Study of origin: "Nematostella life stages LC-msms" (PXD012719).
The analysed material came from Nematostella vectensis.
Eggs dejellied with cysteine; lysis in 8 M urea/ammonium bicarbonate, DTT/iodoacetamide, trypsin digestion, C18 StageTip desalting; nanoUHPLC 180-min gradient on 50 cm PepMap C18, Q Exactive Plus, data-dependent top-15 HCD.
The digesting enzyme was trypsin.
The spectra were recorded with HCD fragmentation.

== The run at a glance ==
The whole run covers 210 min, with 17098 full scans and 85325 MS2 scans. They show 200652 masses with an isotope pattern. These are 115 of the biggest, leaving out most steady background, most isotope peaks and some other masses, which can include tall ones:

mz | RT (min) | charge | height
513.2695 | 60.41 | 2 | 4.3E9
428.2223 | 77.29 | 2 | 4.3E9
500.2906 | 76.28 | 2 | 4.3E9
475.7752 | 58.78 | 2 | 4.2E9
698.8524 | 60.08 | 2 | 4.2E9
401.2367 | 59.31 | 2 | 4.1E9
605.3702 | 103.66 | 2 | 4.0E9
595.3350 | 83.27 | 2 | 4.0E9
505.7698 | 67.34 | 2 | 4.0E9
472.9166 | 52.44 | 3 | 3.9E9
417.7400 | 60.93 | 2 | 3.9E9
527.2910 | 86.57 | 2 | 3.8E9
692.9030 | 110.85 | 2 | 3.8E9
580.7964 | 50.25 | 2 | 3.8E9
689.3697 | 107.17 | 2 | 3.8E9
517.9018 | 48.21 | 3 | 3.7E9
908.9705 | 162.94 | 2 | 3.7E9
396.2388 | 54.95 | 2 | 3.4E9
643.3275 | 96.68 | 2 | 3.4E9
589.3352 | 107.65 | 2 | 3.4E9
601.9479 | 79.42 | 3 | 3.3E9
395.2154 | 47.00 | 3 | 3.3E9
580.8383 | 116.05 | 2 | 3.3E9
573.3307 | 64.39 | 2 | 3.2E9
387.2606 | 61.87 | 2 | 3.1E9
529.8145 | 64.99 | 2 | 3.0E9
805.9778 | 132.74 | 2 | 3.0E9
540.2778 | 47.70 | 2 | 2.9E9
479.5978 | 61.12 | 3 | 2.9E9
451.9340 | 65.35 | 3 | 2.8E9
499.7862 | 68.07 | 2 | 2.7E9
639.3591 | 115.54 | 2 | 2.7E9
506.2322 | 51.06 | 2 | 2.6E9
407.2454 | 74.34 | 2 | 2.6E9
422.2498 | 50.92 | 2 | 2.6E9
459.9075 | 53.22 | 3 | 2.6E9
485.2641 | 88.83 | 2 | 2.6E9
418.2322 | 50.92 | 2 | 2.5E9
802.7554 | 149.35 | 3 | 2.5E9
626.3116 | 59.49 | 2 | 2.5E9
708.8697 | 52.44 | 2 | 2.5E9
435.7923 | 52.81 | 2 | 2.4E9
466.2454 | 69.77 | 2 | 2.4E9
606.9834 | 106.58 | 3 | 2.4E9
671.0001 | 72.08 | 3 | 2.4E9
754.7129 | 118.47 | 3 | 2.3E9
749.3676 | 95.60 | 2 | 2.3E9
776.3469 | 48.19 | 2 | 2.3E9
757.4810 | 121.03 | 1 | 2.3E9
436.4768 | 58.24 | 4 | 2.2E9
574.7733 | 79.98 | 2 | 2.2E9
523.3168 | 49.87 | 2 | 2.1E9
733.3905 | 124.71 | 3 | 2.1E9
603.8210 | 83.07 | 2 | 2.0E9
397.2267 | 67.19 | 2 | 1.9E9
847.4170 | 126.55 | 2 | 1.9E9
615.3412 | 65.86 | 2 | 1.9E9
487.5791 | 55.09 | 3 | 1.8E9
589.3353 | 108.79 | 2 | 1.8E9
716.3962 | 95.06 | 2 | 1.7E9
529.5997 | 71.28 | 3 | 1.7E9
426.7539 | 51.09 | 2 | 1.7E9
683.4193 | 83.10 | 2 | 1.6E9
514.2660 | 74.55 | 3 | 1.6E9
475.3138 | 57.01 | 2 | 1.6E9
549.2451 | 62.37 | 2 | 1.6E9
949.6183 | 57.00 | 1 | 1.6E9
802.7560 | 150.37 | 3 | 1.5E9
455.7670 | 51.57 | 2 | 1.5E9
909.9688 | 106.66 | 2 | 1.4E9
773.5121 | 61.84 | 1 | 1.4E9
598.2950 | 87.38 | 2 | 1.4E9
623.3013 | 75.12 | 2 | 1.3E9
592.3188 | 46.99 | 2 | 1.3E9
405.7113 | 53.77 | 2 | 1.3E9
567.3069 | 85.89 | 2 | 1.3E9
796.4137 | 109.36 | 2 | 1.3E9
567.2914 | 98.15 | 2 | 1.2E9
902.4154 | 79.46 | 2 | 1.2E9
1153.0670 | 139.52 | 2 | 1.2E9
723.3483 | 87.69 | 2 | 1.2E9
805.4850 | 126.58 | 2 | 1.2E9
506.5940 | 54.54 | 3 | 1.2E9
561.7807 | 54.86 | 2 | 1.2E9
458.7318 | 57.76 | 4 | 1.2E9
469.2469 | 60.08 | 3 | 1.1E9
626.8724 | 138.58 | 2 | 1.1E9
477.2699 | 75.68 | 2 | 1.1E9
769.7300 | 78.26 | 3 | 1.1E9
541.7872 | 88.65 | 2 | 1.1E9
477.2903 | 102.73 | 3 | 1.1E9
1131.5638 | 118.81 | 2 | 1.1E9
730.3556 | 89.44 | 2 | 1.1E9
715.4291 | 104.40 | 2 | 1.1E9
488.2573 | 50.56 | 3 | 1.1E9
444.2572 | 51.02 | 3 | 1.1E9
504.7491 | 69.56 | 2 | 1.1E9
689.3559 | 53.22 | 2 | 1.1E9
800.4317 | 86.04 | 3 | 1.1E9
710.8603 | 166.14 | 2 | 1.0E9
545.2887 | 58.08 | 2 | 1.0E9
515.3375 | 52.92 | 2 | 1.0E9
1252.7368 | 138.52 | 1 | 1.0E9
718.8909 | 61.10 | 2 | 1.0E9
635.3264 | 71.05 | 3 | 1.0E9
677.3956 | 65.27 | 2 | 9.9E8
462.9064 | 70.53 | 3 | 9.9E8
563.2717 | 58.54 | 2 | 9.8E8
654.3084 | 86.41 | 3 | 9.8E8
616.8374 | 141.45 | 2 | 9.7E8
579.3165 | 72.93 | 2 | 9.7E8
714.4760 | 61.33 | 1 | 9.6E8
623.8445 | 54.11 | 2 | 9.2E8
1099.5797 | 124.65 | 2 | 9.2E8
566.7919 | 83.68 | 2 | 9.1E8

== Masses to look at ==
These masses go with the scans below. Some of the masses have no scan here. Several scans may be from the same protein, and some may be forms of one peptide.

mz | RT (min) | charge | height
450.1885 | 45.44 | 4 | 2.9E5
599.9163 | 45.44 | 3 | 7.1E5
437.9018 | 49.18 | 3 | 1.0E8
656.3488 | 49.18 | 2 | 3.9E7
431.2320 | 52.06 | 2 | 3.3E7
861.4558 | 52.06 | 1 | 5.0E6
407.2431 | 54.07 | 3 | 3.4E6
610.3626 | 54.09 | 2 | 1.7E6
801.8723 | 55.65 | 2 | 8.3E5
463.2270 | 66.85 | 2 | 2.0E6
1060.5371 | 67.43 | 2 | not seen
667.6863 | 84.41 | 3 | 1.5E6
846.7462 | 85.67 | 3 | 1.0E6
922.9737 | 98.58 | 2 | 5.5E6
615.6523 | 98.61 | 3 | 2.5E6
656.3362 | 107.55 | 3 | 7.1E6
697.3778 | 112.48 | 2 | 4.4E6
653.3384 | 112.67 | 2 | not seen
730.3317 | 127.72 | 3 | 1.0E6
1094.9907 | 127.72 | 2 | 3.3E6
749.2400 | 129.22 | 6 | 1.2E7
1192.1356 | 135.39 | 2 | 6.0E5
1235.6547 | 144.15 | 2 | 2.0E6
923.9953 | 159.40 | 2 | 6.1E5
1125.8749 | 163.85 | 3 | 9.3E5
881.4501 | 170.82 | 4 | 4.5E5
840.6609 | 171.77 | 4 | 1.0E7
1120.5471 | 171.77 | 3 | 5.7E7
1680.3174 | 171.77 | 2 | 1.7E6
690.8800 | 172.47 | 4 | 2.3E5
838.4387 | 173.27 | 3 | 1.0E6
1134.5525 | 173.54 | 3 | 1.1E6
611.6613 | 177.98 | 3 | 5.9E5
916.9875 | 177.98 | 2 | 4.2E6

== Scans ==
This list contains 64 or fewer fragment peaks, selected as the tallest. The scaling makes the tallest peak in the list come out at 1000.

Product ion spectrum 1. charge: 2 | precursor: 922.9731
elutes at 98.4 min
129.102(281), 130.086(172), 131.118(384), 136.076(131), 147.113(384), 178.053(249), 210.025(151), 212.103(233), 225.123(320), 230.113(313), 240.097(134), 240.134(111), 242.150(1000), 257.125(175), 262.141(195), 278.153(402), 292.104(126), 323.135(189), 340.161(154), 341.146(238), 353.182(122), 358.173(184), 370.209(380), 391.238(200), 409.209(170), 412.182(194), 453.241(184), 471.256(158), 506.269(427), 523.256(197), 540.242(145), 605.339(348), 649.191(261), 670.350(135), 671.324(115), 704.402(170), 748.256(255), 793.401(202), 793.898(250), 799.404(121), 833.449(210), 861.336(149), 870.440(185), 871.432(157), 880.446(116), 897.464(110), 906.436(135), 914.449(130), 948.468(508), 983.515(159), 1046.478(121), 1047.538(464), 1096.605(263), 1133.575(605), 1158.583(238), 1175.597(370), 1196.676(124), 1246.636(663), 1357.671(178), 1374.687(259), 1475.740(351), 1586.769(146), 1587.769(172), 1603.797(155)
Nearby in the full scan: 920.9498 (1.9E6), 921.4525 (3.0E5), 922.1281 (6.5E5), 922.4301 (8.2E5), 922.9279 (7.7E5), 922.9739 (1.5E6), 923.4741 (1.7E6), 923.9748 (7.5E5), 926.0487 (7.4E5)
Fragment matches:
- y1-18, 129.102
- y1-17, 130.086
- y1, 147.113
- internal QT-18, 212.103
- b2-17, 225.123
- internal QT, 230.113
- b2, 242.150
- internal QQ, 257.125
- y2, 278.153
- internal QQT-18, 340.161
- b3-17, 353.182
- internal QQT, 358.173
- b3, 370.209
- y3, 391.238
- b4-18, 453.241
- b4, 471.256
- y4, 506.269
- y5, 605.339
- b6, 670.350
- y6, 704.402
- y14-18(2+), 793.401
- y14-18(2+) 13C, 793.898
- y7, 833.449
- b8-17, 880.446
- y8, 948.468
- y9, 1047.538
- y10, 1175.597
- y11, 1246.636
- y12-17, 1357.671
- y12, 1374.687
- y13, 1475.740
- y14-17, 1586.769
- y14-17 13C, 1587.769
- y14, 1603.797
Peptide matches: {"LQQTQAQVDEVVDIMK": "secure, 99%"}

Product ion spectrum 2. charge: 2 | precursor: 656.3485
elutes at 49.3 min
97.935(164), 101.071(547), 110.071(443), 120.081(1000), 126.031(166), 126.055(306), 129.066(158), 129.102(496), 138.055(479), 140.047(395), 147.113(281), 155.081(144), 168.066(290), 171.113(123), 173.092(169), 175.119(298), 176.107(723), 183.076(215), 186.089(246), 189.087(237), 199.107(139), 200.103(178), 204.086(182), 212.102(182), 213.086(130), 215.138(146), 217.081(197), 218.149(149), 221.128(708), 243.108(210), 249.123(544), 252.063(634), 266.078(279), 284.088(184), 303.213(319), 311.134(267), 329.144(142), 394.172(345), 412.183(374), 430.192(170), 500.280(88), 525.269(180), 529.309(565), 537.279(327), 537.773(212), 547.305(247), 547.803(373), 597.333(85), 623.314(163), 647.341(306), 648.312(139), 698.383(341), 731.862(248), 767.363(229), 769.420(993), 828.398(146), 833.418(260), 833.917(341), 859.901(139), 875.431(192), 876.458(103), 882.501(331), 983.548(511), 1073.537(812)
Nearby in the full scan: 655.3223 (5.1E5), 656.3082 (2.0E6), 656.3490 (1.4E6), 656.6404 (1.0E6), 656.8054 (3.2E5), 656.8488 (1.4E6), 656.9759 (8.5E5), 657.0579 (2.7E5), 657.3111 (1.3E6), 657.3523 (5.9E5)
Fragment matches:
- immonium Q, 101.071
- immonium H, 110.071
- y1-18, 129.102
- y1, 147.113
- a2, 173.092
- b2-18, 183.076
- y2, 218.149
- b3-18, 311.134
- b3, 329.144
- b4-18, 412.183
- b4, 430.192
- b5-18, 525.269
- y10-18(2+), 547.305
- y5, 597.333
- p-18(2+), 647.341
- y6, 698.383
- y7, 769.420
- y8, 882.501
- y9, 983.548
Peptide matches: {"EAQTIATEHLAK": "secure, 99%"}

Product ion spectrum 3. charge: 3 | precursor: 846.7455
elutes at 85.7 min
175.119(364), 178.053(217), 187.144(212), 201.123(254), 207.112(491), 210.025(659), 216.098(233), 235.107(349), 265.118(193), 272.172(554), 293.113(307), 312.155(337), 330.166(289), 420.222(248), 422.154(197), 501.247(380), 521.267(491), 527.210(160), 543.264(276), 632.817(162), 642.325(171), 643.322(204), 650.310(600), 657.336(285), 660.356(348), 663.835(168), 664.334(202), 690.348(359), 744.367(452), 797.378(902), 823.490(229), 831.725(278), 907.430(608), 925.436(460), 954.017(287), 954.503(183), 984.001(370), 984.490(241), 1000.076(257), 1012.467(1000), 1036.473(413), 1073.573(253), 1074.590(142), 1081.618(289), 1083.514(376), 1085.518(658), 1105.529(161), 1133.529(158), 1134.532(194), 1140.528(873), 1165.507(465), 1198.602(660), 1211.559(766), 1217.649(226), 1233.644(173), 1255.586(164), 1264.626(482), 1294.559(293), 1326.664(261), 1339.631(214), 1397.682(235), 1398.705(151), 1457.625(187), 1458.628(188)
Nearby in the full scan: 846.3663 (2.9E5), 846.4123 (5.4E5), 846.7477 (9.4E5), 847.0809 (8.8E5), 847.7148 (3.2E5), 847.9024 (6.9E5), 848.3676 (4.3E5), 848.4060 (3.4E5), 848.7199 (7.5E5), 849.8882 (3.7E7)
Fragment matches:
- y1, 175.119
- b2, 201.123
- internal SQ, 216.098
- b3-18, 312.155
- b3, 330.166
- y4, 420.222
- y5, 521.267
- b10(2+), 543.264
- y6, 650.310
- b12(2+), 663.835
- b12(2+) 13C, 664.334
- b13-18(2+), 690.348
- y7, 797.378
- y8-18, 907.430
- y8, 925.436
- y9, 1012.467
- y10, 1083.514
- b10, 1085.518
- y11, 1140.528
- b11, 1198.602
- y12, 1211.559
- b12, 1326.664
- y13, 1339.631
Peptide matches: {"LSELDNRADALQAGASQFETSASR at M+1": "secure, 99%"}

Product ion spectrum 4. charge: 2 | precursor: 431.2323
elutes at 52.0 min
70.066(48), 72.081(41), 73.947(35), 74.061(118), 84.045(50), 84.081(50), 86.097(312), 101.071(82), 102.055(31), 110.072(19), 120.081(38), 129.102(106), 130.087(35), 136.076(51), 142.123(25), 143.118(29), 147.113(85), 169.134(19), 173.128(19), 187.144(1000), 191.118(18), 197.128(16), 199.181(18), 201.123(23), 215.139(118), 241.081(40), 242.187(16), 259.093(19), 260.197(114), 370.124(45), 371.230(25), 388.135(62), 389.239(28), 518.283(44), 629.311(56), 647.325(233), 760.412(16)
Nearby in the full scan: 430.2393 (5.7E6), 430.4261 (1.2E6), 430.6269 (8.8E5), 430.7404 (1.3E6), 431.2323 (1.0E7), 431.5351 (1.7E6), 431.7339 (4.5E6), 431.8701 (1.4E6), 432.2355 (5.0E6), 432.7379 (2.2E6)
Fragment matches:
- a1, 74.061
- immonium E-18, 84.045
- immonium K-17, 84.081
- immonium L/I, 86.097
- immonium E, 102.055
- y1-18, 129.102
- y1-17, 130.087
- y1, 147.113
- a2, 187.144
- b2-18, 197.128
- b2, 215.139
- internal EE-18, 241.081
- y2-18, 242.187
- internal EE, 259.093
- y2, 260.197
- internal EEE-18, 370.124
- y3-18, 371.230
- internal EEE, 388.135
- y3, 389.239
- y4, 518.283
- y5-18, 629.311
- y5, 647.325
- y6, 760.412
Peptide matches: {"TIEEELK": "secure, 98%"}

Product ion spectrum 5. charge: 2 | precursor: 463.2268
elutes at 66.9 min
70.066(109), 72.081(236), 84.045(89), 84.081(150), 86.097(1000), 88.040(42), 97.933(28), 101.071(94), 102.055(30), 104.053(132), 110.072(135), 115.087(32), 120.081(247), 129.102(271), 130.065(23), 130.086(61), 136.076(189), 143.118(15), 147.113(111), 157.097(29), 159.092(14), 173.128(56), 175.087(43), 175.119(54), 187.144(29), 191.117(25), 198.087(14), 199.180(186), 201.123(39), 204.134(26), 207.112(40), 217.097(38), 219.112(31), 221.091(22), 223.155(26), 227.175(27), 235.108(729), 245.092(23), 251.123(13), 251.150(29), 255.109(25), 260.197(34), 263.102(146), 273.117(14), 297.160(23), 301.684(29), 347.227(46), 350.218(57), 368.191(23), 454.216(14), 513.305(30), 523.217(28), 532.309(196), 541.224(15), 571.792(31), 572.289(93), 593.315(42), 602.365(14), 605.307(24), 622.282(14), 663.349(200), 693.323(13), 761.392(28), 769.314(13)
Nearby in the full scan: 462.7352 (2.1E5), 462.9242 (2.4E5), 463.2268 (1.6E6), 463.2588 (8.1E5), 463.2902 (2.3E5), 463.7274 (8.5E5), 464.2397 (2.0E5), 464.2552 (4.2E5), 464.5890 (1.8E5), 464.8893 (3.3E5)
Fragment matches:
- immonium Q-17, 84.045
- immonium K-17, 84.081
- immonium L/I, 86.097
- a1, 88.040
- immonium Q, 101.071
- immonium M, 104.053
- immonium F, 120.081
- y1-18, 129.102
- y1-17, 130.086
- y1, 147.113
- internal SI-28, 173.128
- internal SI, 201.123
- a2, 235.108
- b2-18, 245.092
- internal GQS-18, 255.109
- y2, 260.197
- b2, 263.102
- internal GQS, 273.117
- y3, 347.227
- p-18(2+), 454.216
- y5, 532.309
- y6, 663.349
Peptide matches: {"DFMGQSIK": "secure, 99%"}

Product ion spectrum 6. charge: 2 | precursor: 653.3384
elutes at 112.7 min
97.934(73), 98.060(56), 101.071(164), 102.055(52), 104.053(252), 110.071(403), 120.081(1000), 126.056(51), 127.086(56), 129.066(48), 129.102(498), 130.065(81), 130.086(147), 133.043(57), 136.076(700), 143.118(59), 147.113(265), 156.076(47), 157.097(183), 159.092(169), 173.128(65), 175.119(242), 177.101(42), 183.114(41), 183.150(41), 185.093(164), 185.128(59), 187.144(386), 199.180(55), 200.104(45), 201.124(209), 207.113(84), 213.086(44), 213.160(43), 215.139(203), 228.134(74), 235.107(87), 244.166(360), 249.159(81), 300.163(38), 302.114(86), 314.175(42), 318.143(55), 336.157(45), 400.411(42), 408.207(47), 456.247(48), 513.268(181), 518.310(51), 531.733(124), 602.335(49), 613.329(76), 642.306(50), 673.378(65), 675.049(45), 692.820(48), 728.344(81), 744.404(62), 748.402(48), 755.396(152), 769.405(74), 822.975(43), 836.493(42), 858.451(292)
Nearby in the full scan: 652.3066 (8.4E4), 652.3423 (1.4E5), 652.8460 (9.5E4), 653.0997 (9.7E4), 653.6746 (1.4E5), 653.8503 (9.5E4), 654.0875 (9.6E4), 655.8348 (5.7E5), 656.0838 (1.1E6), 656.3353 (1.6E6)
Fragment matches: none
Peptide matches: no reliable match

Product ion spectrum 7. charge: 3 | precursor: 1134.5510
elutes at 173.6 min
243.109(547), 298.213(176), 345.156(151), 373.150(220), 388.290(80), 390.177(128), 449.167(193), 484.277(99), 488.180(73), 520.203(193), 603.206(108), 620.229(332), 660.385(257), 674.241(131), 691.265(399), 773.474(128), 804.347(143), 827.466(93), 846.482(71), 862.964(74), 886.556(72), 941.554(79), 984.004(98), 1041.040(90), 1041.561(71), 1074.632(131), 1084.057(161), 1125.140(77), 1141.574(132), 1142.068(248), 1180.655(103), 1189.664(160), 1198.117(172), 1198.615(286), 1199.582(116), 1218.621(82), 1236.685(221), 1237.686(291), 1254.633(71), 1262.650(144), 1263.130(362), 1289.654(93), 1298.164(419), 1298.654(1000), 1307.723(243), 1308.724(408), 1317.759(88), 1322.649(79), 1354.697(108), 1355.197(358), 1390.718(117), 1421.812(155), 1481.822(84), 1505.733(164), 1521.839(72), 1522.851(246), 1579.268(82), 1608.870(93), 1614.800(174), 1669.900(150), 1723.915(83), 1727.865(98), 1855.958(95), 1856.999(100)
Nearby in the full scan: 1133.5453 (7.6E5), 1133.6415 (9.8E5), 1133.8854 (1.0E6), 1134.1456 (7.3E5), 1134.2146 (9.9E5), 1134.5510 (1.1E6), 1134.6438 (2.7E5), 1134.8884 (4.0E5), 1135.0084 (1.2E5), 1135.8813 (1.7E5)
Fragment matches:
- b5, 620.229
- y5, 660.385
- b6, 691.265
- y6, 773.474
- b7, 804.347
- y7, 886.556
- y9, 1074.632
- y10, 1189.664
- y11, 1317.759
Peptide matches: {"(ac)-EAFDDAISELDSLQEESYKDSTLIMQLLR": "outside chance, 35%", "anything else": "favoured, 65%"}

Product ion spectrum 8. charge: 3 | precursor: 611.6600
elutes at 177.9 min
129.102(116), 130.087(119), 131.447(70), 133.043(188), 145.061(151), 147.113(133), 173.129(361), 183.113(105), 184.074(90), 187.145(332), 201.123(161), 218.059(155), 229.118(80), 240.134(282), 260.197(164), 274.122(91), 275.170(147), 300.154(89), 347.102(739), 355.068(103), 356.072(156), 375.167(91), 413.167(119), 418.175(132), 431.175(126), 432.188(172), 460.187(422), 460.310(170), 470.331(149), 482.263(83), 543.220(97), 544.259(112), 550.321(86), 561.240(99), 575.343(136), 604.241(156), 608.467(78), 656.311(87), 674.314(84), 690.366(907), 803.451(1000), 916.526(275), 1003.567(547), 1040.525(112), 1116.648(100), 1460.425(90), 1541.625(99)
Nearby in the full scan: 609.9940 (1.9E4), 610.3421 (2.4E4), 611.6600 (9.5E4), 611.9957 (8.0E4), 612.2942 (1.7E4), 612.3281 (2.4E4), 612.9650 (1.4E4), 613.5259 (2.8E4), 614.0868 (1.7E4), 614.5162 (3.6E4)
Fragment matches:
- y1-18, 129.102
- y1-17, 130.087
- immonium C(cam), 133.043
- b1, 145.061
- y1, 147.113
- internal LS-28, 173.129
- internal LS-18, 183.113
- y3(2+), 187.145
- internal LS, 201.123
- internal C(cam)G, 218.059
- internal LD, 229.118
- b2-18, 240.134
- y2, 260.197
- internal IC(cam), 274.122
- internal GEI, 300.154
- internal C(cam)GE, 347.102
- b3, 418.175
- internal LDDS, 431.175
- internal IC(cam)GE, 460.187
- y4, 460.310
- y10-17(2+), 550.321
- y5, 575.343
- b5, 604.241
- y6, 690.366
- y7, 803.451
- y9, 1003.567
- y10, 1116.648
Peptide matches: {"(carb)-TIC(cam)GEILSLLDDSLIK": "probable, 90%"}

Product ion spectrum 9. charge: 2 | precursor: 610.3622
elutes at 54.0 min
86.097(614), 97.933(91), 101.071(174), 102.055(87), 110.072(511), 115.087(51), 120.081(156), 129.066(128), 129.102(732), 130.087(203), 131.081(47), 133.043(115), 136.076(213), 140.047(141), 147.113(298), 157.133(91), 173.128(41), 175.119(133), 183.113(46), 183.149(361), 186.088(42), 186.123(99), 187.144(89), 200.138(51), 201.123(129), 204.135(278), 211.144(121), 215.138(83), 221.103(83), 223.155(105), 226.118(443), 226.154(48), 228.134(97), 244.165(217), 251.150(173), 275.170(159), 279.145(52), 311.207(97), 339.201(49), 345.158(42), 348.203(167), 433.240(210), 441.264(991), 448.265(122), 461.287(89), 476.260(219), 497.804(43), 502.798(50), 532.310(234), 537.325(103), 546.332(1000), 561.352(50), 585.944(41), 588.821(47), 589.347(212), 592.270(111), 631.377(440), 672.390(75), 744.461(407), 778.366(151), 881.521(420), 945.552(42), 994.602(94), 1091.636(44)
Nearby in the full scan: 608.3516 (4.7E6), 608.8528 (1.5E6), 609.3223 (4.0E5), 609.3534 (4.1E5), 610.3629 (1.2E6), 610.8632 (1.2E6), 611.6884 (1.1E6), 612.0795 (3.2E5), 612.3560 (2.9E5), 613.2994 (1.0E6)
Fragment matches:
- immonium L/I, 86.097
- a2, 101.071
- immonium H, 110.072
- b2, 129.066
- y1-18, 129.102
- y1-17, 130.087
- y1, 147.113
- internal PI-28, 183.149
- y2-18, 186.123
- y2, 204.135
- internal PI, 211.144
- internal IH-28, 223.155
- b3, 226.118
- internal IH, 251.150
- y3, 275.170
- a4, 311.207
- b4, 339.201
- internal PIH, 348.203
- y5, 433.240
- y9(2+), 441.264
- a5, 448.265
- internal PIHI, 461.287
- b5, 476.260
- y10(2+), 497.804
- y6, 532.310
- y11-18(2+), 537.325
- y11(2+), 546.332
- a6, 561.352
- b6, 589.347
- y7, 631.377
- y8, 744.461
- y9, 881.521
- b10, 945.552
- y10, 994.602
Peptide matches: {"GAPIHIVVGTAGK": "secure, 99%"}

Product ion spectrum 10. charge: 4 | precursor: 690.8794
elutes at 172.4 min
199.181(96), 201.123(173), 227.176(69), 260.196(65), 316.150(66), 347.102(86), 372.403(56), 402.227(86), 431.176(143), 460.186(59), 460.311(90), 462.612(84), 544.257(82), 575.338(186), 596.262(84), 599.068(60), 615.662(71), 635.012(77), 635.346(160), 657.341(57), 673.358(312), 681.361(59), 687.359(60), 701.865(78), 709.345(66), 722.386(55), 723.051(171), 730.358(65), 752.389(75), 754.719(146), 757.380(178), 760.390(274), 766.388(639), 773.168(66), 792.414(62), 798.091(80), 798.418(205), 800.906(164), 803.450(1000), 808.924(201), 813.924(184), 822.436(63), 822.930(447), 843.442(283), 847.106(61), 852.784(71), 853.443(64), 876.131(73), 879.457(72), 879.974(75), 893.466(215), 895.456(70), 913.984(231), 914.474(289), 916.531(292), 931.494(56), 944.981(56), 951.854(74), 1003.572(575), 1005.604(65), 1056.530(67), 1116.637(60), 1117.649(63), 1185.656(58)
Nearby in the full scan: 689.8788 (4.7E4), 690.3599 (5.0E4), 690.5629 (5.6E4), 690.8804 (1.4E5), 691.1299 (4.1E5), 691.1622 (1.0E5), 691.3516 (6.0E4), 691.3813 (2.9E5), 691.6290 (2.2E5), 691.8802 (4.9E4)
Compared with scan 8, this peptide measures about 927.53 Da heavier. The peaks in common include that scan's y2, y4, y5, y7, y9 and y10.
Fragment matches:
- internal IL-28, 199.181
- internal LS, 201.123
- internal IL, 227.176
- y2, 260.196
- internal DSL, 316.150
- internal C(cam)GE, 347.102
- y7(2+), 402.227
- internal LDDS, 431.176
- internal IC(cam)GE, 460.186
- y4, 460.311
- y5, 575.338
- b16(3+), 615.662
- b11(2+), 673.358
- b12(2+), 701.865
- b6, 730.358
- b13-18(2+), 757.380
- b13(2+), 766.388
- y7, 803.450
- b14-18(2+), 813.924
- b14(2+), 822.930
- b7, 843.442
- b15(2+), 879.457
- b16-18(2+), 913.984
- b16-17(2+), 914.474
- y8, 916.531
- y9, 1003.572
- y10, 1116.637
- y10 13C, 1117.649
- b10, 1185.656
Peptide matches: {"KTIEEELKTIC(cam)GEILSLLDDSLIK": "secure, 99%"}

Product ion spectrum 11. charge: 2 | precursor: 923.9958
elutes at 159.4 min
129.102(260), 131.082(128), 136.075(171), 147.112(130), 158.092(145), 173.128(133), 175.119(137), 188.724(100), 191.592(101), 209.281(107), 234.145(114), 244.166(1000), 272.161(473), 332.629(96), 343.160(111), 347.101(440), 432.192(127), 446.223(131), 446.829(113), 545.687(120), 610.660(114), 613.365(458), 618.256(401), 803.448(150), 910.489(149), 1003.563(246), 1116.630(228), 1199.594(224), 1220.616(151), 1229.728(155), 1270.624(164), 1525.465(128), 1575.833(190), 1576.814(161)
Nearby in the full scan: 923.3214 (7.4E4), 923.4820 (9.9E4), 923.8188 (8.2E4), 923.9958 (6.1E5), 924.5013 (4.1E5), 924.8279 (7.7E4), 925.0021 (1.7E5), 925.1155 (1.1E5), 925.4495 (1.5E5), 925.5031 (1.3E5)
Fragment matches:
- y1-18, 129.102
- a1, 131.082
- y1, 147.112
- a2, 244.166
- b2, 272.161
- internal C(cam)GE, 347.101
- b3, 432.192
- b5, 618.256
- y7, 803.448
- y9, 1003.563
- y10, 1116.630
- y11, 1229.728
- y14, 1575.833
Peptide matches: {"(cam)-TIC(cam)GEILSLLDDSLIK": "outside chance, 35%", "anything else": "favoured, 65%"}

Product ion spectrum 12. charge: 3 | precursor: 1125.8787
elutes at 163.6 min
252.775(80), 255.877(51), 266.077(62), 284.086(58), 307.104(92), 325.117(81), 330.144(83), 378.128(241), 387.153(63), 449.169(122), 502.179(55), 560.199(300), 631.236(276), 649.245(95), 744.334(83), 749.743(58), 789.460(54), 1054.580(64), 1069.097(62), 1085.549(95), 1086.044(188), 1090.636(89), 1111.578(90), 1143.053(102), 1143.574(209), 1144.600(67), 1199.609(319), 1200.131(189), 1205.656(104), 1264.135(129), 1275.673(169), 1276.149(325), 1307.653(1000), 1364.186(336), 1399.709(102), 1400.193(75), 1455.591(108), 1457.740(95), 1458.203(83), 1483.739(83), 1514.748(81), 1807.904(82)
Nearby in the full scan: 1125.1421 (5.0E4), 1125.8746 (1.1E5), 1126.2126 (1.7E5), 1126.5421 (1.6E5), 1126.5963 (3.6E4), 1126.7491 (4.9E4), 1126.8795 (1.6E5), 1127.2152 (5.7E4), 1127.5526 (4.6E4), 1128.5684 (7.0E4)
Fragment matches:
- b3-18, 330.144
- internal FDD, 378.128
- internal QEE, 387.153
- internal AFDD, 449.169
- b5-18, 560.199
- b6-18, 631.236
- b6, 649.245
- b7-18, 744.334
- y6, 789.460
- y18(2+), 1085.549
- y18(2+) 13C, 1086.044
- y9, 1090.636
- y19(2+), 1143.053
- y20(2+), 1199.609
- y10, 1205.656
- y21(2+), 1264.135
- y22(2+), 1307.653
- y23(2+), 1364.186
- y24(2+), 1399.709
- y26(2+), 1514.748
Peptide matches: {"EAFDDAISELDSLQEESYKDSTLIM(ox)QLLR": "probable, 90%"}

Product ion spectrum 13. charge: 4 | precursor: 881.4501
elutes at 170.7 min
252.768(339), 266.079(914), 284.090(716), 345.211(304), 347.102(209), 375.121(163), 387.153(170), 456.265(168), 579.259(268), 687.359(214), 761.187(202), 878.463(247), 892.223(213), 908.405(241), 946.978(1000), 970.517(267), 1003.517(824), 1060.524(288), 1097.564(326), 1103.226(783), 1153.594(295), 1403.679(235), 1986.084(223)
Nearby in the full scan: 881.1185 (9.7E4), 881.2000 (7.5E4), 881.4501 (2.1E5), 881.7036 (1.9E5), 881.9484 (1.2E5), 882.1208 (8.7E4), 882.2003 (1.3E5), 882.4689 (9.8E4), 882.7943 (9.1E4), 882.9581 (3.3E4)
Fragment matches:
- internal C(cam)GE, 347.102
- y5, 579.259
- y8, 908.405
- y17(2+), 946.978
- y18(2+), 1003.517
- y29(3+), 1103.226
- b12, 1403.679
Peptide matches: {"TIEEELKTIC(cam)GEILSLLDDSLIKNSQSEESK at M+1": "uncertain, 60%", "anything else": "uncertain, 40%"}

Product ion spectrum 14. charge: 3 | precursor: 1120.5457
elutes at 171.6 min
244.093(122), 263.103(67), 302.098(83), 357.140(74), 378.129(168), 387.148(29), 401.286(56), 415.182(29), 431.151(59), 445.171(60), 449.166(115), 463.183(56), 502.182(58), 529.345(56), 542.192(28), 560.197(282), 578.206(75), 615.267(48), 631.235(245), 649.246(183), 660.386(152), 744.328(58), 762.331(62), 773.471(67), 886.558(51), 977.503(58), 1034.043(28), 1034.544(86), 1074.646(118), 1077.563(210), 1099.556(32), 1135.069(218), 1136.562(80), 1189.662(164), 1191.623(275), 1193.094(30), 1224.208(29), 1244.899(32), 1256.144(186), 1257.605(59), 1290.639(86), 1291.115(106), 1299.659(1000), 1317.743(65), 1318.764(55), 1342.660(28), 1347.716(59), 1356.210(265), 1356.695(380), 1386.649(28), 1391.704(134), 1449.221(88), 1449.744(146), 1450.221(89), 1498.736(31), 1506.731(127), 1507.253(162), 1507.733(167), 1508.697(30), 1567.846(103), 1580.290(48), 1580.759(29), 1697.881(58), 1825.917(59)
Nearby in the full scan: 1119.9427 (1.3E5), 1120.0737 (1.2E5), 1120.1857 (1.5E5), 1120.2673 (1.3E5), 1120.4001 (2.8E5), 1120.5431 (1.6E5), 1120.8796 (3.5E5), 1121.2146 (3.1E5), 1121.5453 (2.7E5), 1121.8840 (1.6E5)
Relative to scan 12, this peptide measures about 16.00 Da lighter. Recurring here: that scan's b6. Moved by the same mass, divided by the ion's charge: that scan's y6 to 773.471, y9 to 1074.646, y10 to 1189.662, y18(2+) to 1077.563, y19(2+) to 1135.069.
Fragment matches:
- internal FD, 263.103
- internal DDA, 302.098
- internal FDD, 378.129
- internal QEE, 387.148
- y3, 401.286
- internal DDAI, 415.182
- b4-18, 445.171
- internal AFDD, 449.166
- b4, 463.183
- y4, 529.345
- b5-18, 560.197
- b5, 578.206
- b6-18, 631.235
- b6, 649.246
- y5, 660.386
- b7-18, 744.328
- b7, 762.331
- y6, 773.471
- y7, 886.558
- y16(2+), 977.503
- y17(2+), 1034.043
- y9, 1074.646
- y18(2+), 1077.563
- y19(2+), 1135.069
- y10, 1189.662
- y20(2+), 1191.623
- y21(2+), 1256.144
- y22-18(2+), 1290.639
- y22-17(2+), 1291.115
- y22(2+), 1299.659
- y11, 1317.743
- y23(2+), 1356.210
- y24(2+), 1391.704
- y25(2+), 1449.221
- y26(2+), 1506.731
- y13, 1567.846
- y27(2+), 1580.290
- y15, 1825.917
Peptide matches: {"EAFDDAISELDSLQEESYKDSTLIMQLLR": "secure, 99%"}

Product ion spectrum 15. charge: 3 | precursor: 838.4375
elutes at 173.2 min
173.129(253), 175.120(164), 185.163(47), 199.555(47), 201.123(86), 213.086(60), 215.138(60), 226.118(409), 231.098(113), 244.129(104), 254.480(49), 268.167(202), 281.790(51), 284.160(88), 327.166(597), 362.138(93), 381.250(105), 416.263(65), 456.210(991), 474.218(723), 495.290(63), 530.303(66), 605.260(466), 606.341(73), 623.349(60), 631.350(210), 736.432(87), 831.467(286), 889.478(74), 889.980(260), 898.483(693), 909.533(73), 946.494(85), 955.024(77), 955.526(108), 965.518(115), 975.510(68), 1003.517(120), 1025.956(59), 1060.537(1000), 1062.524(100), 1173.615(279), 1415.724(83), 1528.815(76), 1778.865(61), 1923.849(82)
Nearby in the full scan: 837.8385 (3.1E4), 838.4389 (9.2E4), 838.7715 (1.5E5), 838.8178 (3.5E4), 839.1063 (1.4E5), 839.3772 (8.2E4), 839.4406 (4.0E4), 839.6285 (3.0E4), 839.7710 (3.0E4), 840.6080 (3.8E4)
Fragment matches:
- internal SL-28, 173.129
- y1, 175.120
- internal SL, 201.123
- internal TE-18, 213.086
- internal IT, 215.138
- b2-18, 226.118
- internal TE, 231.098
- b2, 244.129
- internal LPG, 268.167
- b3-18, 327.166
- internal TEM, 362.138
- internal LPGI, 381.250
- y3, 416.263
- b4-18, 456.210
- b4, 474.218
- internal PGILN, 495.290
- y4, 530.303
- b5, 605.260
- internal PGILNQ, 623.349
- y5, 631.350
- y7, 831.467
- y17-18(2+), 889.478
- y17-17(2+), 889.980
- y17(2+), 898.483
- y8, 946.494
- y18(2+), 955.024
- y18(2+) 13C, 955.526
- y9, 1003.517
- y10, 1060.537
- y11, 1173.615
- y13, 1415.724
- y14, 1528.815
Peptide matches: {"(carb)-SITEMLPGILNQLGGDSLTNLQR": "probable, 90%"}

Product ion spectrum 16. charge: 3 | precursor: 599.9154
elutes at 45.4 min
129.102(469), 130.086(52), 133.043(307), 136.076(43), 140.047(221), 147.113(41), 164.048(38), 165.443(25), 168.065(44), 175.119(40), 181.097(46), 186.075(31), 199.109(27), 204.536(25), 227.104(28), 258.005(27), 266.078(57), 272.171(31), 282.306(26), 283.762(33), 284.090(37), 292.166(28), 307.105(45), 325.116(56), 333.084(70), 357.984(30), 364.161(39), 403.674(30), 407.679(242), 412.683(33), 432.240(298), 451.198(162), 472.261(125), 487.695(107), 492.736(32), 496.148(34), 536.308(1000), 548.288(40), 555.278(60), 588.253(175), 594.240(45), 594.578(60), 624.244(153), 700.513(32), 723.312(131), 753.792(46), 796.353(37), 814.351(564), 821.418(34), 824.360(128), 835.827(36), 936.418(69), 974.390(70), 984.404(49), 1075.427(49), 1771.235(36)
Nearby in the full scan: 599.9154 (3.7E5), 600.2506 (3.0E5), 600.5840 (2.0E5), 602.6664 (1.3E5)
Fragment matches:
- y1-18, 129.102
- y1-17, 130.086
- immonium C(cam), 133.043
- immonium Y, 136.076
- y1, 147.113
- b2, 292.166
- internal C(cam)GD, 333.084
- y3, 364.161
- b7-18(2+), 403.674
- y7(2+), 407.679
- b7(2+), 412.683
- y4, 451.198
- y8(2+), 487.695
- internal YC(cam)GD, 496.148
- y5, 588.253
- p-17(3+), 594.240
- p-17(3+) 13C, 594.578
- b5, 624.244
- b6, 723.312
- y13(2+), 753.792
- y7, 814.351
- b7, 824.360
- y8, 974.390
- y9, 1075.427
Peptide matches: {"KYC(cam)GDVTC(cam)PEHSGC(cam)K": "secure, 99%"}

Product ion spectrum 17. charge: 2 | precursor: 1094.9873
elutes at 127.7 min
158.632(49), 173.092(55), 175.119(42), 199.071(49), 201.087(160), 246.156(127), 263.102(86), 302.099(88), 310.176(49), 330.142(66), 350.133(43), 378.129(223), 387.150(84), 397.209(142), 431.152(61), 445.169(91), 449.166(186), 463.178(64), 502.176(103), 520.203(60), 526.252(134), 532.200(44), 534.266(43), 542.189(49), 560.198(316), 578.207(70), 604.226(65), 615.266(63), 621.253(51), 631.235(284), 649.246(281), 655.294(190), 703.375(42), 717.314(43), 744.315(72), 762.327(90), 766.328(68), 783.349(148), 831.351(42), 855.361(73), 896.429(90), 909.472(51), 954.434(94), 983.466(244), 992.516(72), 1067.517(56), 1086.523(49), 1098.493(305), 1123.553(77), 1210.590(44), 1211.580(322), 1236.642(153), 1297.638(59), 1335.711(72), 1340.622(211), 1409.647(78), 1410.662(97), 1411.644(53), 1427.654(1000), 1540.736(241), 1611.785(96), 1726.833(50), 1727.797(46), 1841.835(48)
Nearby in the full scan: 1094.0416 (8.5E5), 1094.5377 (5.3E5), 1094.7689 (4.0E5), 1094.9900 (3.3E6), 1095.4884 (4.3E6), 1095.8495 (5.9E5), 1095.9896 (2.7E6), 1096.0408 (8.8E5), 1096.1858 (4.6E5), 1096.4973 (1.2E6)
Against scan 14, this peptide measures about 1170.66 Da lighter. Recurring here: that scan's b4, b5, b6 and b7.
Fragment matches:
- a2, 173.092
- b2, 201.087
- internal FD, 263.102
- internal DDA, 302.099
- y2, 310.176
- b3-18, 330.142
- internal FDD, 378.129
- internal QEE, 387.150
- y3, 397.209
- b4-18, 445.169
- internal AFDD, 449.166
- b4, 463.178
- y4, 526.252
- b5-18, 560.198
- b5, 578.207
- a6, 621.253
- b6-18, 631.235
- b6, 649.246
- y5, 655.294
- b7-18, 744.315
- b7, 762.327
- y6-17, 766.328
- y6, 783.349
- b8-18, 831.351
- y7, 896.429
- y8, 983.466
- y9, 1098.493
- y10, 1211.580
- y11, 1340.622
- y12-18, 1409.647
- y12-18 13C, 1410.662
- y12, 1427.654
- y13, 1540.736
- y14, 1611.785
- y16, 1841.835
Peptide matches: {"EAFDDAISELDSLQEESYK": "secure, 99%"}

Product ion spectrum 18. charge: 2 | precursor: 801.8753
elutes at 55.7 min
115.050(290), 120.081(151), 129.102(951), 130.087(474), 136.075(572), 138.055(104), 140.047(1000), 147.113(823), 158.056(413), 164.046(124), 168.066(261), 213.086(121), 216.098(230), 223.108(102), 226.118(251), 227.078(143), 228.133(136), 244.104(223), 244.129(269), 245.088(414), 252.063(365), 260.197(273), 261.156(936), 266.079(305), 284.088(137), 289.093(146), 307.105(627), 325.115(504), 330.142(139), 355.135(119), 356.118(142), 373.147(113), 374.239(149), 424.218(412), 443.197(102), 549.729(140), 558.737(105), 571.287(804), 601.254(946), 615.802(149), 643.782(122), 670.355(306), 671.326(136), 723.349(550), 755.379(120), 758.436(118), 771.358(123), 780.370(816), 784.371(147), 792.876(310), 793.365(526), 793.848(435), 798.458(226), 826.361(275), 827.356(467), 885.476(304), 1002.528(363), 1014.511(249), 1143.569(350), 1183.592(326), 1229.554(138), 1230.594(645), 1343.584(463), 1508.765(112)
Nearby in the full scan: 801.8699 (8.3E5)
Fragment matches:
- immonium F, 120.081
- y1-18, 129.102
- y1-17, 130.087
- immonium Y, 136.075
- y1, 147.113
- b1, 158.056
- internal SQ, 216.098
- b2-18, 227.078
- y2-17, 244.129
- b2, 245.088
- y2, 261.156
- b3-18, 355.135
- b3-17, 356.118
- b3, 373.147
- y3, 424.218
- y4, 571.287
- y10(2+), 615.802
- y5, 670.355
- y12(2+), 723.349
- p-17(2+), 793.365
- y7, 885.476
- y9, 1143.569
- y10, 1230.594
Peptide matches: {"(carb)-NSQSEESKVFYNK": "probable, 85%", "anything else": "outside chance, 15%"}

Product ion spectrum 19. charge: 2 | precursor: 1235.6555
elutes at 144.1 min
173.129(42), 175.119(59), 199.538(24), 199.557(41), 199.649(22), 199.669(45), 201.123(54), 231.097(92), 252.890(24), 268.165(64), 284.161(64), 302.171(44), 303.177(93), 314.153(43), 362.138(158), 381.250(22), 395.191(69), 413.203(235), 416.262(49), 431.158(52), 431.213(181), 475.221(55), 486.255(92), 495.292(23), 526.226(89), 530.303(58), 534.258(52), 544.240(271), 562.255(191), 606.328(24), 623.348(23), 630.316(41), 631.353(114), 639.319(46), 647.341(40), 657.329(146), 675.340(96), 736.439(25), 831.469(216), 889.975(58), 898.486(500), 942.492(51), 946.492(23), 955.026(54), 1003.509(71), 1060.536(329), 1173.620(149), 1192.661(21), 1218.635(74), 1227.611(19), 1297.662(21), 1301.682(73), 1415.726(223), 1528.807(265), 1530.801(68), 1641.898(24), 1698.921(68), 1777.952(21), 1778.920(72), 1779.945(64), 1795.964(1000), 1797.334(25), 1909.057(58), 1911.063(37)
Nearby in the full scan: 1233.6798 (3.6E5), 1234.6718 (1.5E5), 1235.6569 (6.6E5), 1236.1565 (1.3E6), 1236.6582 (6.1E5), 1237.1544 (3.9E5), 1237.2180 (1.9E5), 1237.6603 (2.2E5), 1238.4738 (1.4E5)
Relative to scan 15, the neutral mass is about 42.99 Da lighter. Shared peaks include that scan's y8, y9, y10, y11, y13, y14, y17(2+) and y18(2+). Moved by the same mass: that scan's b4 to 431.213, b5 to 562.255.
Fragment matches:
- a2, 173.129
- y1, 175.119
- b2, 201.123
- internal TE, 231.097
- internal LPG, 268.165
- b3-18, 284.161
- b3, 302.171
- y2, 303.177
- internal TEM, 362.138
- internal LPGI, 381.250
- b4-18, 413.203
- y3, 416.262
- b4, 431.213
- internal ITEM, 475.221
- internal PGILN, 495.292
- y4, 530.303
- a5, 534.258
- b5-18, 544.240
- b5, 562.255
- internal PGILNQ, 623.348
- y5, 631.353
- a6, 647.341
- b6-18, 657.329
- b6, 675.340
- y7, 831.469
- y17-17(2+), 889.975
- y17(2+), 898.486
- b9, 942.492
- y8, 946.492
- y18(2+), 955.026
- y9, 1003.509
- y10, 1060.536
- y11, 1173.620
- y12, 1301.682
- y13, 1415.726
- y14, 1528.807
- y15, 1641.898
- y16, 1698.921
- y17-18, 1777.952
- y17-17, 1778.920
- y17, 1795.964
- y18, 1909.057
Peptide matches: {"SITEMLPGILNQLGGDSLTNLQR": "secure, 99%"}

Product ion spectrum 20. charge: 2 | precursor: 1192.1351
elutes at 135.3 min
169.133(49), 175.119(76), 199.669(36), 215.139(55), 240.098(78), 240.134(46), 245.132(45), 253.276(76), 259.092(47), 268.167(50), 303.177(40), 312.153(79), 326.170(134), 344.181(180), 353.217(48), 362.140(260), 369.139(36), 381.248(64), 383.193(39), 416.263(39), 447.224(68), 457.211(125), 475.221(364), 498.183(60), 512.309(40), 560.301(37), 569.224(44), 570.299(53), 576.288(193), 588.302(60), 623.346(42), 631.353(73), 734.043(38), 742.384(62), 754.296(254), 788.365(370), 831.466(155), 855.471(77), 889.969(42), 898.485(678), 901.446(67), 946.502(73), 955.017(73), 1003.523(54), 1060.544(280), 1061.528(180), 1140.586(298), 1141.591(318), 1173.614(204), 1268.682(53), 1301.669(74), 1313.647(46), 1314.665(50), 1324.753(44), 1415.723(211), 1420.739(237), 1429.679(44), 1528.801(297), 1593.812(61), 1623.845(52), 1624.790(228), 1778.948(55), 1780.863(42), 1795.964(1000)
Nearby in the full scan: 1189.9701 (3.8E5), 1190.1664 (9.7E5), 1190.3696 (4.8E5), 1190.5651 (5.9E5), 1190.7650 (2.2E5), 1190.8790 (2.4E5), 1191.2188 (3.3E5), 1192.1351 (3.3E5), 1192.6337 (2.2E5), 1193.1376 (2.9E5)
Against scan 19, the neutral mass is about 87.04 Da lighter. Recurring here: scan 19's y10, y11, y12, y13, y14, y17, y17(2+) and y18(2+). Moved by the same mass: that scan's b4 to 344.181 (b3 here), b5 to 475.221 (b4 here), b6 to 588.302 (b5 here), b9 to 855.471 (b8 here).
Fragment matches:
- y1, 175.119
- b2, 215.139
- internal ML, 245.132
- internal LPG, 268.167
- y2, 303.177
- b3-18, 326.170
- b3, 344.181
- internal TEM, 362.140
- internal LPGI, 381.248
- y3, 416.263
- a4, 447.224
- b4-18, 457.211
- b4, 475.221
- b5-18, 570.299
- b5, 588.302
- internal PGILNQ, 623.346
- y5, 631.353
- b7, 742.384
- y7, 831.466
- b8, 855.471
- y17-17(2+), 889.969
- y17(2+), 898.485
- y8, 946.502
- y18(2+), 955.017
- y9, 1003.523
- y10, 1060.544
- y11, 1173.614
- y12, 1301.669
- y13, 1415.723
- b14-17, 1420.739
- y14, 1528.801
- y17-17, 1778.948
- y17, 1795.964
Peptide matches: {"ITEMLPGILNQLGGDSLTNLQR": "secure, 99%"}

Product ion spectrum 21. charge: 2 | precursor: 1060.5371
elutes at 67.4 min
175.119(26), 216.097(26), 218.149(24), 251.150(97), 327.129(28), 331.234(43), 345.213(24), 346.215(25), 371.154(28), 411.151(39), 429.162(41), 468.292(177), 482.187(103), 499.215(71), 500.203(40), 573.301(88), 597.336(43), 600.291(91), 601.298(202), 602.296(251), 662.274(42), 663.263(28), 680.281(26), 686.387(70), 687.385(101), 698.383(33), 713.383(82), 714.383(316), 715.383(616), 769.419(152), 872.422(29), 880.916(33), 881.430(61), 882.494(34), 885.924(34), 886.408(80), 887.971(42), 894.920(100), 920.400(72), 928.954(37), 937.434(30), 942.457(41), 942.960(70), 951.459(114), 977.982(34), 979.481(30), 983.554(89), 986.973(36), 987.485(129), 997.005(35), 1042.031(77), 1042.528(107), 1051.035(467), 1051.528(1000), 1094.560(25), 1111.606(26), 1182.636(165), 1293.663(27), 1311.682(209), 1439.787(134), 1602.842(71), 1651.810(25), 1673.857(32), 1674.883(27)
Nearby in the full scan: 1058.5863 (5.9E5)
Fragment matches:
- b2, 216.097
- y2, 218.149
- internal HL, 251.150
- b3-18, 327.129
- y3, 331.234
- b4-17, 429.162
- y4, 468.292
- b5-18, 499.215
- b5-17, 500.203
- y5, 597.336
- b6-18, 662.274
- b6-17, 663.263
- b6, 680.281
- y6, 698.383
- y7, 769.419
- y8, 882.494
- b16-18(2+), 885.924
- b16-17(2+), 886.408
- y16(2+), 887.971
- b16(2+), 894.920
- b8-17, 920.400
- b8, 937.434
- b17-18(2+), 942.457
- b17-17(2+), 942.960
- b17(2+), 951.459
- b18-18(2+), 977.982
- y9, 983.554
- b18(2+), 986.973
- y18-17(2+), 987.485
- p-18(2+), 1051.035
- p-17(2+), 1051.528
- y10, 1111.606
- y11, 1182.636
- y12-18, 1293.663
- y12, 1311.682
- y13, 1439.787
- y14, 1602.842
- b15, 1651.810
- y15, 1673.857
Peptide matches: {"QSETAYKEAQTIATEHLAK at M+1": "secure, 99%"}

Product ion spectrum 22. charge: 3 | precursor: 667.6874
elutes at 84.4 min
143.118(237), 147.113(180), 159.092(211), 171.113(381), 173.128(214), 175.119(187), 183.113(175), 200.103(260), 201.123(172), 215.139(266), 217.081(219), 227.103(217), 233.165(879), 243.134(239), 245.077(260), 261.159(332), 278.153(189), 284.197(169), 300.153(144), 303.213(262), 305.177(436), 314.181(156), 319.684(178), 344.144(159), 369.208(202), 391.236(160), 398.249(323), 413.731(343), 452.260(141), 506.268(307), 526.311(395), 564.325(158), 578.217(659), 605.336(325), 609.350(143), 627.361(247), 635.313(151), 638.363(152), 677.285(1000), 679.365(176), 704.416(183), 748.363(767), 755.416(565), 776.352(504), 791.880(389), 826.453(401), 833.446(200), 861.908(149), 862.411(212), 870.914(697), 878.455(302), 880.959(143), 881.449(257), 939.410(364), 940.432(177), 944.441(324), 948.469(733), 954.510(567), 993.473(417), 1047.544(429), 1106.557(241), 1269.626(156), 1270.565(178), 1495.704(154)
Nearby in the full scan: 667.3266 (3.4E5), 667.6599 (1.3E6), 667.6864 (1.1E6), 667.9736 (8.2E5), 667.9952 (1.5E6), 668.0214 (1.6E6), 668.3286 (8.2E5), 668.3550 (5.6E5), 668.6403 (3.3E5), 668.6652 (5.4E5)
Compared with scan 1, the neutral mass is about 156.11 Da heavier. Shared peaks include that scan's y1, y2, y3, y4, y5, y7, y8 and y9. Moved by the same mass: scan 1's b2 to 398.249 (b3 here), b3 to 526.311 (b4 here), b4 to 627.361 (b5 here), b6 to 826.453 (b7 here).
Fragment matches:
- y1, 147.113
- y2, 278.153
- b5-18(2+), 305.177
- b5(2+), 314.181
- internal VDE, 344.144
- b6-18(2+), 369.208
- y3, 391.236
- b3, 398.249
- b7(2+), 413.731
- y4, 506.268
- b4, 526.311
- y5, 605.336
- b5-18, 609.350
- b5, 627.361
- b6, 755.416
- b7, 826.453
- y7, 833.446
- y8, 948.469
- b8, 954.510
- y9, 1047.544
Peptide matches: {"RLQQTQAQVDEVVDIMK": "secure, 99%"}
Probably mixed in: IFGTSPEYIDNAENRFK, charge 3, m/z 667.66; its peaks: b2 261.159, y4 564.325, y8 993.473, y9 1106.557, y10 1269.626

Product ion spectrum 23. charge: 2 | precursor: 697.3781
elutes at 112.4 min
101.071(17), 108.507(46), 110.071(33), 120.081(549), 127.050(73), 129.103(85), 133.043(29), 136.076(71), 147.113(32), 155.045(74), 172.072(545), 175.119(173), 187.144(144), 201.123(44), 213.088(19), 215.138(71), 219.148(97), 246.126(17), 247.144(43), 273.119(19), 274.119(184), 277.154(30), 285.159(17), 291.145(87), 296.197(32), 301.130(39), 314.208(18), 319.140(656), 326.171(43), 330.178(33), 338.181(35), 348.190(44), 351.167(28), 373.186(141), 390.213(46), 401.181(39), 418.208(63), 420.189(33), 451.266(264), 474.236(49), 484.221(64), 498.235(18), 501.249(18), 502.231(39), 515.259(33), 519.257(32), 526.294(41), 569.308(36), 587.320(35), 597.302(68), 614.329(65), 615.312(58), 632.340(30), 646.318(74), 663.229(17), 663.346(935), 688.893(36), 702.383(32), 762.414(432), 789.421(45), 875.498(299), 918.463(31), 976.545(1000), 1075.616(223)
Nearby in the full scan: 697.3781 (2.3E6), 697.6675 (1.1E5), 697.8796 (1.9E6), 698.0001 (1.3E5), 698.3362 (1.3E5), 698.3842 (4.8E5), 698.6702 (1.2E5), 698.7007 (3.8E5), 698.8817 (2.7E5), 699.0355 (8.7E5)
Fragment matches:
- immonium F, 120.081
- immonium Y, 136.076
- b2-17, 155.045
- b2, 172.072
- y1, 175.119
- internal TL-28, 187.144
- internal VT, 201.123
- internal PD, 213.088
- internal TL, 215.138
- internal FV-28, 219.148
- internal FV, 247.144
- internal LY, 277.154
- a3, 291.145
- internal VTL-18, 296.197
- b3-18, 301.130
- internal VTL, 314.208
- b3, 319.140
- internal PDL, 326.171
- internal FVT-18, 330.178
- y2, 338.181
- internal FVT, 348.190
- a4, 390.213
- b4-17, 401.181
- b4, 418.208
- y3, 451.266
- b5-18, 501.249
- b5-17, 502.231
- b5, 519.257
- b6-18, 614.329
- b6-17, 615.312
- b6, 632.340
- y5-17, 646.318
- y5, 663.346
- y6, 762.414
- y7, 875.498
- y8, 976.545
- y9, 1075.616
Peptide matches: {"GNFVTLVPDLYR": "secure, 99%"}

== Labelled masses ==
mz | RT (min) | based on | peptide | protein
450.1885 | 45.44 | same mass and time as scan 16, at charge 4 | KYC(cam)GDVTC(cam)PEHSGC(cam)K | Uncharacterized protein (A7RFR0)
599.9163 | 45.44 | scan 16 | KYC(cam)GDVTC(cam)PEHSGC(cam)K | Uncharacterized protein (A7RFR0)
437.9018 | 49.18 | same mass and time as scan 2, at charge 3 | EAQTIATEHLAK | 14-3-3 domain-containing protein (A7S4S2)
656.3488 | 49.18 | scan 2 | EAQTIATEHLAK | 14-3-3 domain-containing protein (A7S4S2)
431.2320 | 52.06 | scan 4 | TIEEELK | 14-3-3 domain-containing protein (A7S4S2)
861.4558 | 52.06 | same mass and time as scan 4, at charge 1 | TIEEELK | 14-3-3 domain-containing protein (A7S4S2)
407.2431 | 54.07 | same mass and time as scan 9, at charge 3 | GAPIHIVVGTAGK | Acid phosphatase (A7S424)
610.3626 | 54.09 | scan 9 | GAPIHIVVGTAGK | Acid phosphatase (A7S424)
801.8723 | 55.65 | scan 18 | (carb)-NSQSEESKVFYNK | 14-3-3 domain-containing protein (A7S4S2)
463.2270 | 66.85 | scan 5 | DFMGQSIK | Uncharacterized protein (A7RF99)
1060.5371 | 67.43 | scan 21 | QSETAYKEAQTIATEHLAK at M+1 | 14-3-3 domain-containing protein (A7S4S2)
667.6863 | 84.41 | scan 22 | RLQQTQAQVDEVVDIMK | V-SNARE coiled-coil homology domain-containing protein (A7S1M0)
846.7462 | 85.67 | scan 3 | LSELDNRADALQAGASQFETSASR at M+1 | V-SNARE coiled-coil homology domain-containing protein (A7S1M0)
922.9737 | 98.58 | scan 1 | LQQTQAQVDEVVDIMK | V-SNARE coiled-coil homology domain-containing protein (A7S1M0)
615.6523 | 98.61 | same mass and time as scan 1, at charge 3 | LQQTQAQVDEVVDIMK | V-SNARE coiled-coil homology domain-containing protein (A7S1M0)
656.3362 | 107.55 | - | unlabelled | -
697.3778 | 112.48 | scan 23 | GNFVTLVPDLYR | Dienelactone hydrolase domain-containing protein (A7RZ37)
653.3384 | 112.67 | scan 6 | unlabelled | -
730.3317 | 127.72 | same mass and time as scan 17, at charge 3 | EAFDDAISELDSLQEESYK | 14-3-3 domain-containing protein (A7S4S2)
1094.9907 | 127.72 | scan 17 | EAFDDAISELDSLQEESYK | 14-3-3 domain-containing protein (A7S4S2)
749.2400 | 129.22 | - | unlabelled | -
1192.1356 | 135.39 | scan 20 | ITEMLPGILNQLGGDSLTNLQR | Transcription factor BTF3 (A7RTW0)
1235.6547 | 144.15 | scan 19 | SITEMLPGILNQLGGDSLTNLQR | Transcription factor BTF3 (A7RTW0)
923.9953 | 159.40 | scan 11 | (cam)-TIC(cam)GEILSLLDDSLIK (only a guess) | 14-3-3 domain-containing protein (A7S4S2), if the peptide is right
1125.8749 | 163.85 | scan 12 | EAFDDAISELDSLQEESYKDSTLIM(ox)QLLR | 14-3-3 domain-containing protein (A7S4S2)
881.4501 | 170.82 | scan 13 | TIEEELKTIC(cam)GEILSLLDDSLIKNSQSEESK at M+1 (uncertain) | 14-3-3 domain-containing protein (A7S4S2), if the peptide is right
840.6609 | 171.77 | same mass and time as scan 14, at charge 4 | EAFDDAISELDSLQEESYKDSTLIMQLLR | 14-3-3 domain-containing protein (A7S4S2)
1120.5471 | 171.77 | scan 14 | EAFDDAISELDSLQEESYKDSTLIMQLLR | 14-3-3 domain-containing protein (A7S4S2)
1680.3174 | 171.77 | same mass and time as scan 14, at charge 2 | EAFDDAISELDSLQEESYKDSTLIMQLLR | 14-3-3 domain-containing protein (A7S4S2)
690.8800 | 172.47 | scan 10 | KTIEEELKTIC(cam)GEILSLLDDSLIK | 14-3-3 domain-containing protein (A7S4S2)
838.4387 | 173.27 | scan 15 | (carb)-SITEMLPGILNQLGGDSLTNLQR | Transcription factor BTF3 (A7RTW0)
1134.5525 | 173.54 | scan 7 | (ac)-EAFDDAISELDSLQEESYKDSTLIMQLLR (only a guess) | 14-3-3 domain-containing protein (A7S4S2), if the peptide is right
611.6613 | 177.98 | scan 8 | (carb)-TIC(cam)GEILSLLDDSLIK | 14-3-3 domain-containing protein (A7S4S2)
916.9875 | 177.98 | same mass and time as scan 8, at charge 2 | (carb)-TIC(cam)GEILSLLDDSLIK | 14-3-3 domain-containing protein (A7S4S2)

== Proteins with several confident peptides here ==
- Scans 1, 3 and 22: 3 peptides of V-SNARE coiled-coil homology domain-containing protein (NEMVEDRAFT_v1g57994, A7S1M0). These scans cover residues 5-21 and 34-57 of its 73 residues.
- Scans 2, 4, 8, 10, 12, 14, 17, 18 and 21: 8 peptides of 14-3-3 domain-containing protein (NEMVEDRAFT_v1g104509, A7S4S2). These scans cover residues 88-124, 147-165 and 197-225 of its 242 residues. Scans 7, 11 and 13 may belong here too.
- Scans 15, 19 and 20: 2 peptides of Transcription factor BTF3 (NEMVEDRAFT_v1g202084, A7RTW0). These scans cover residues 93-115 of its 165 residues.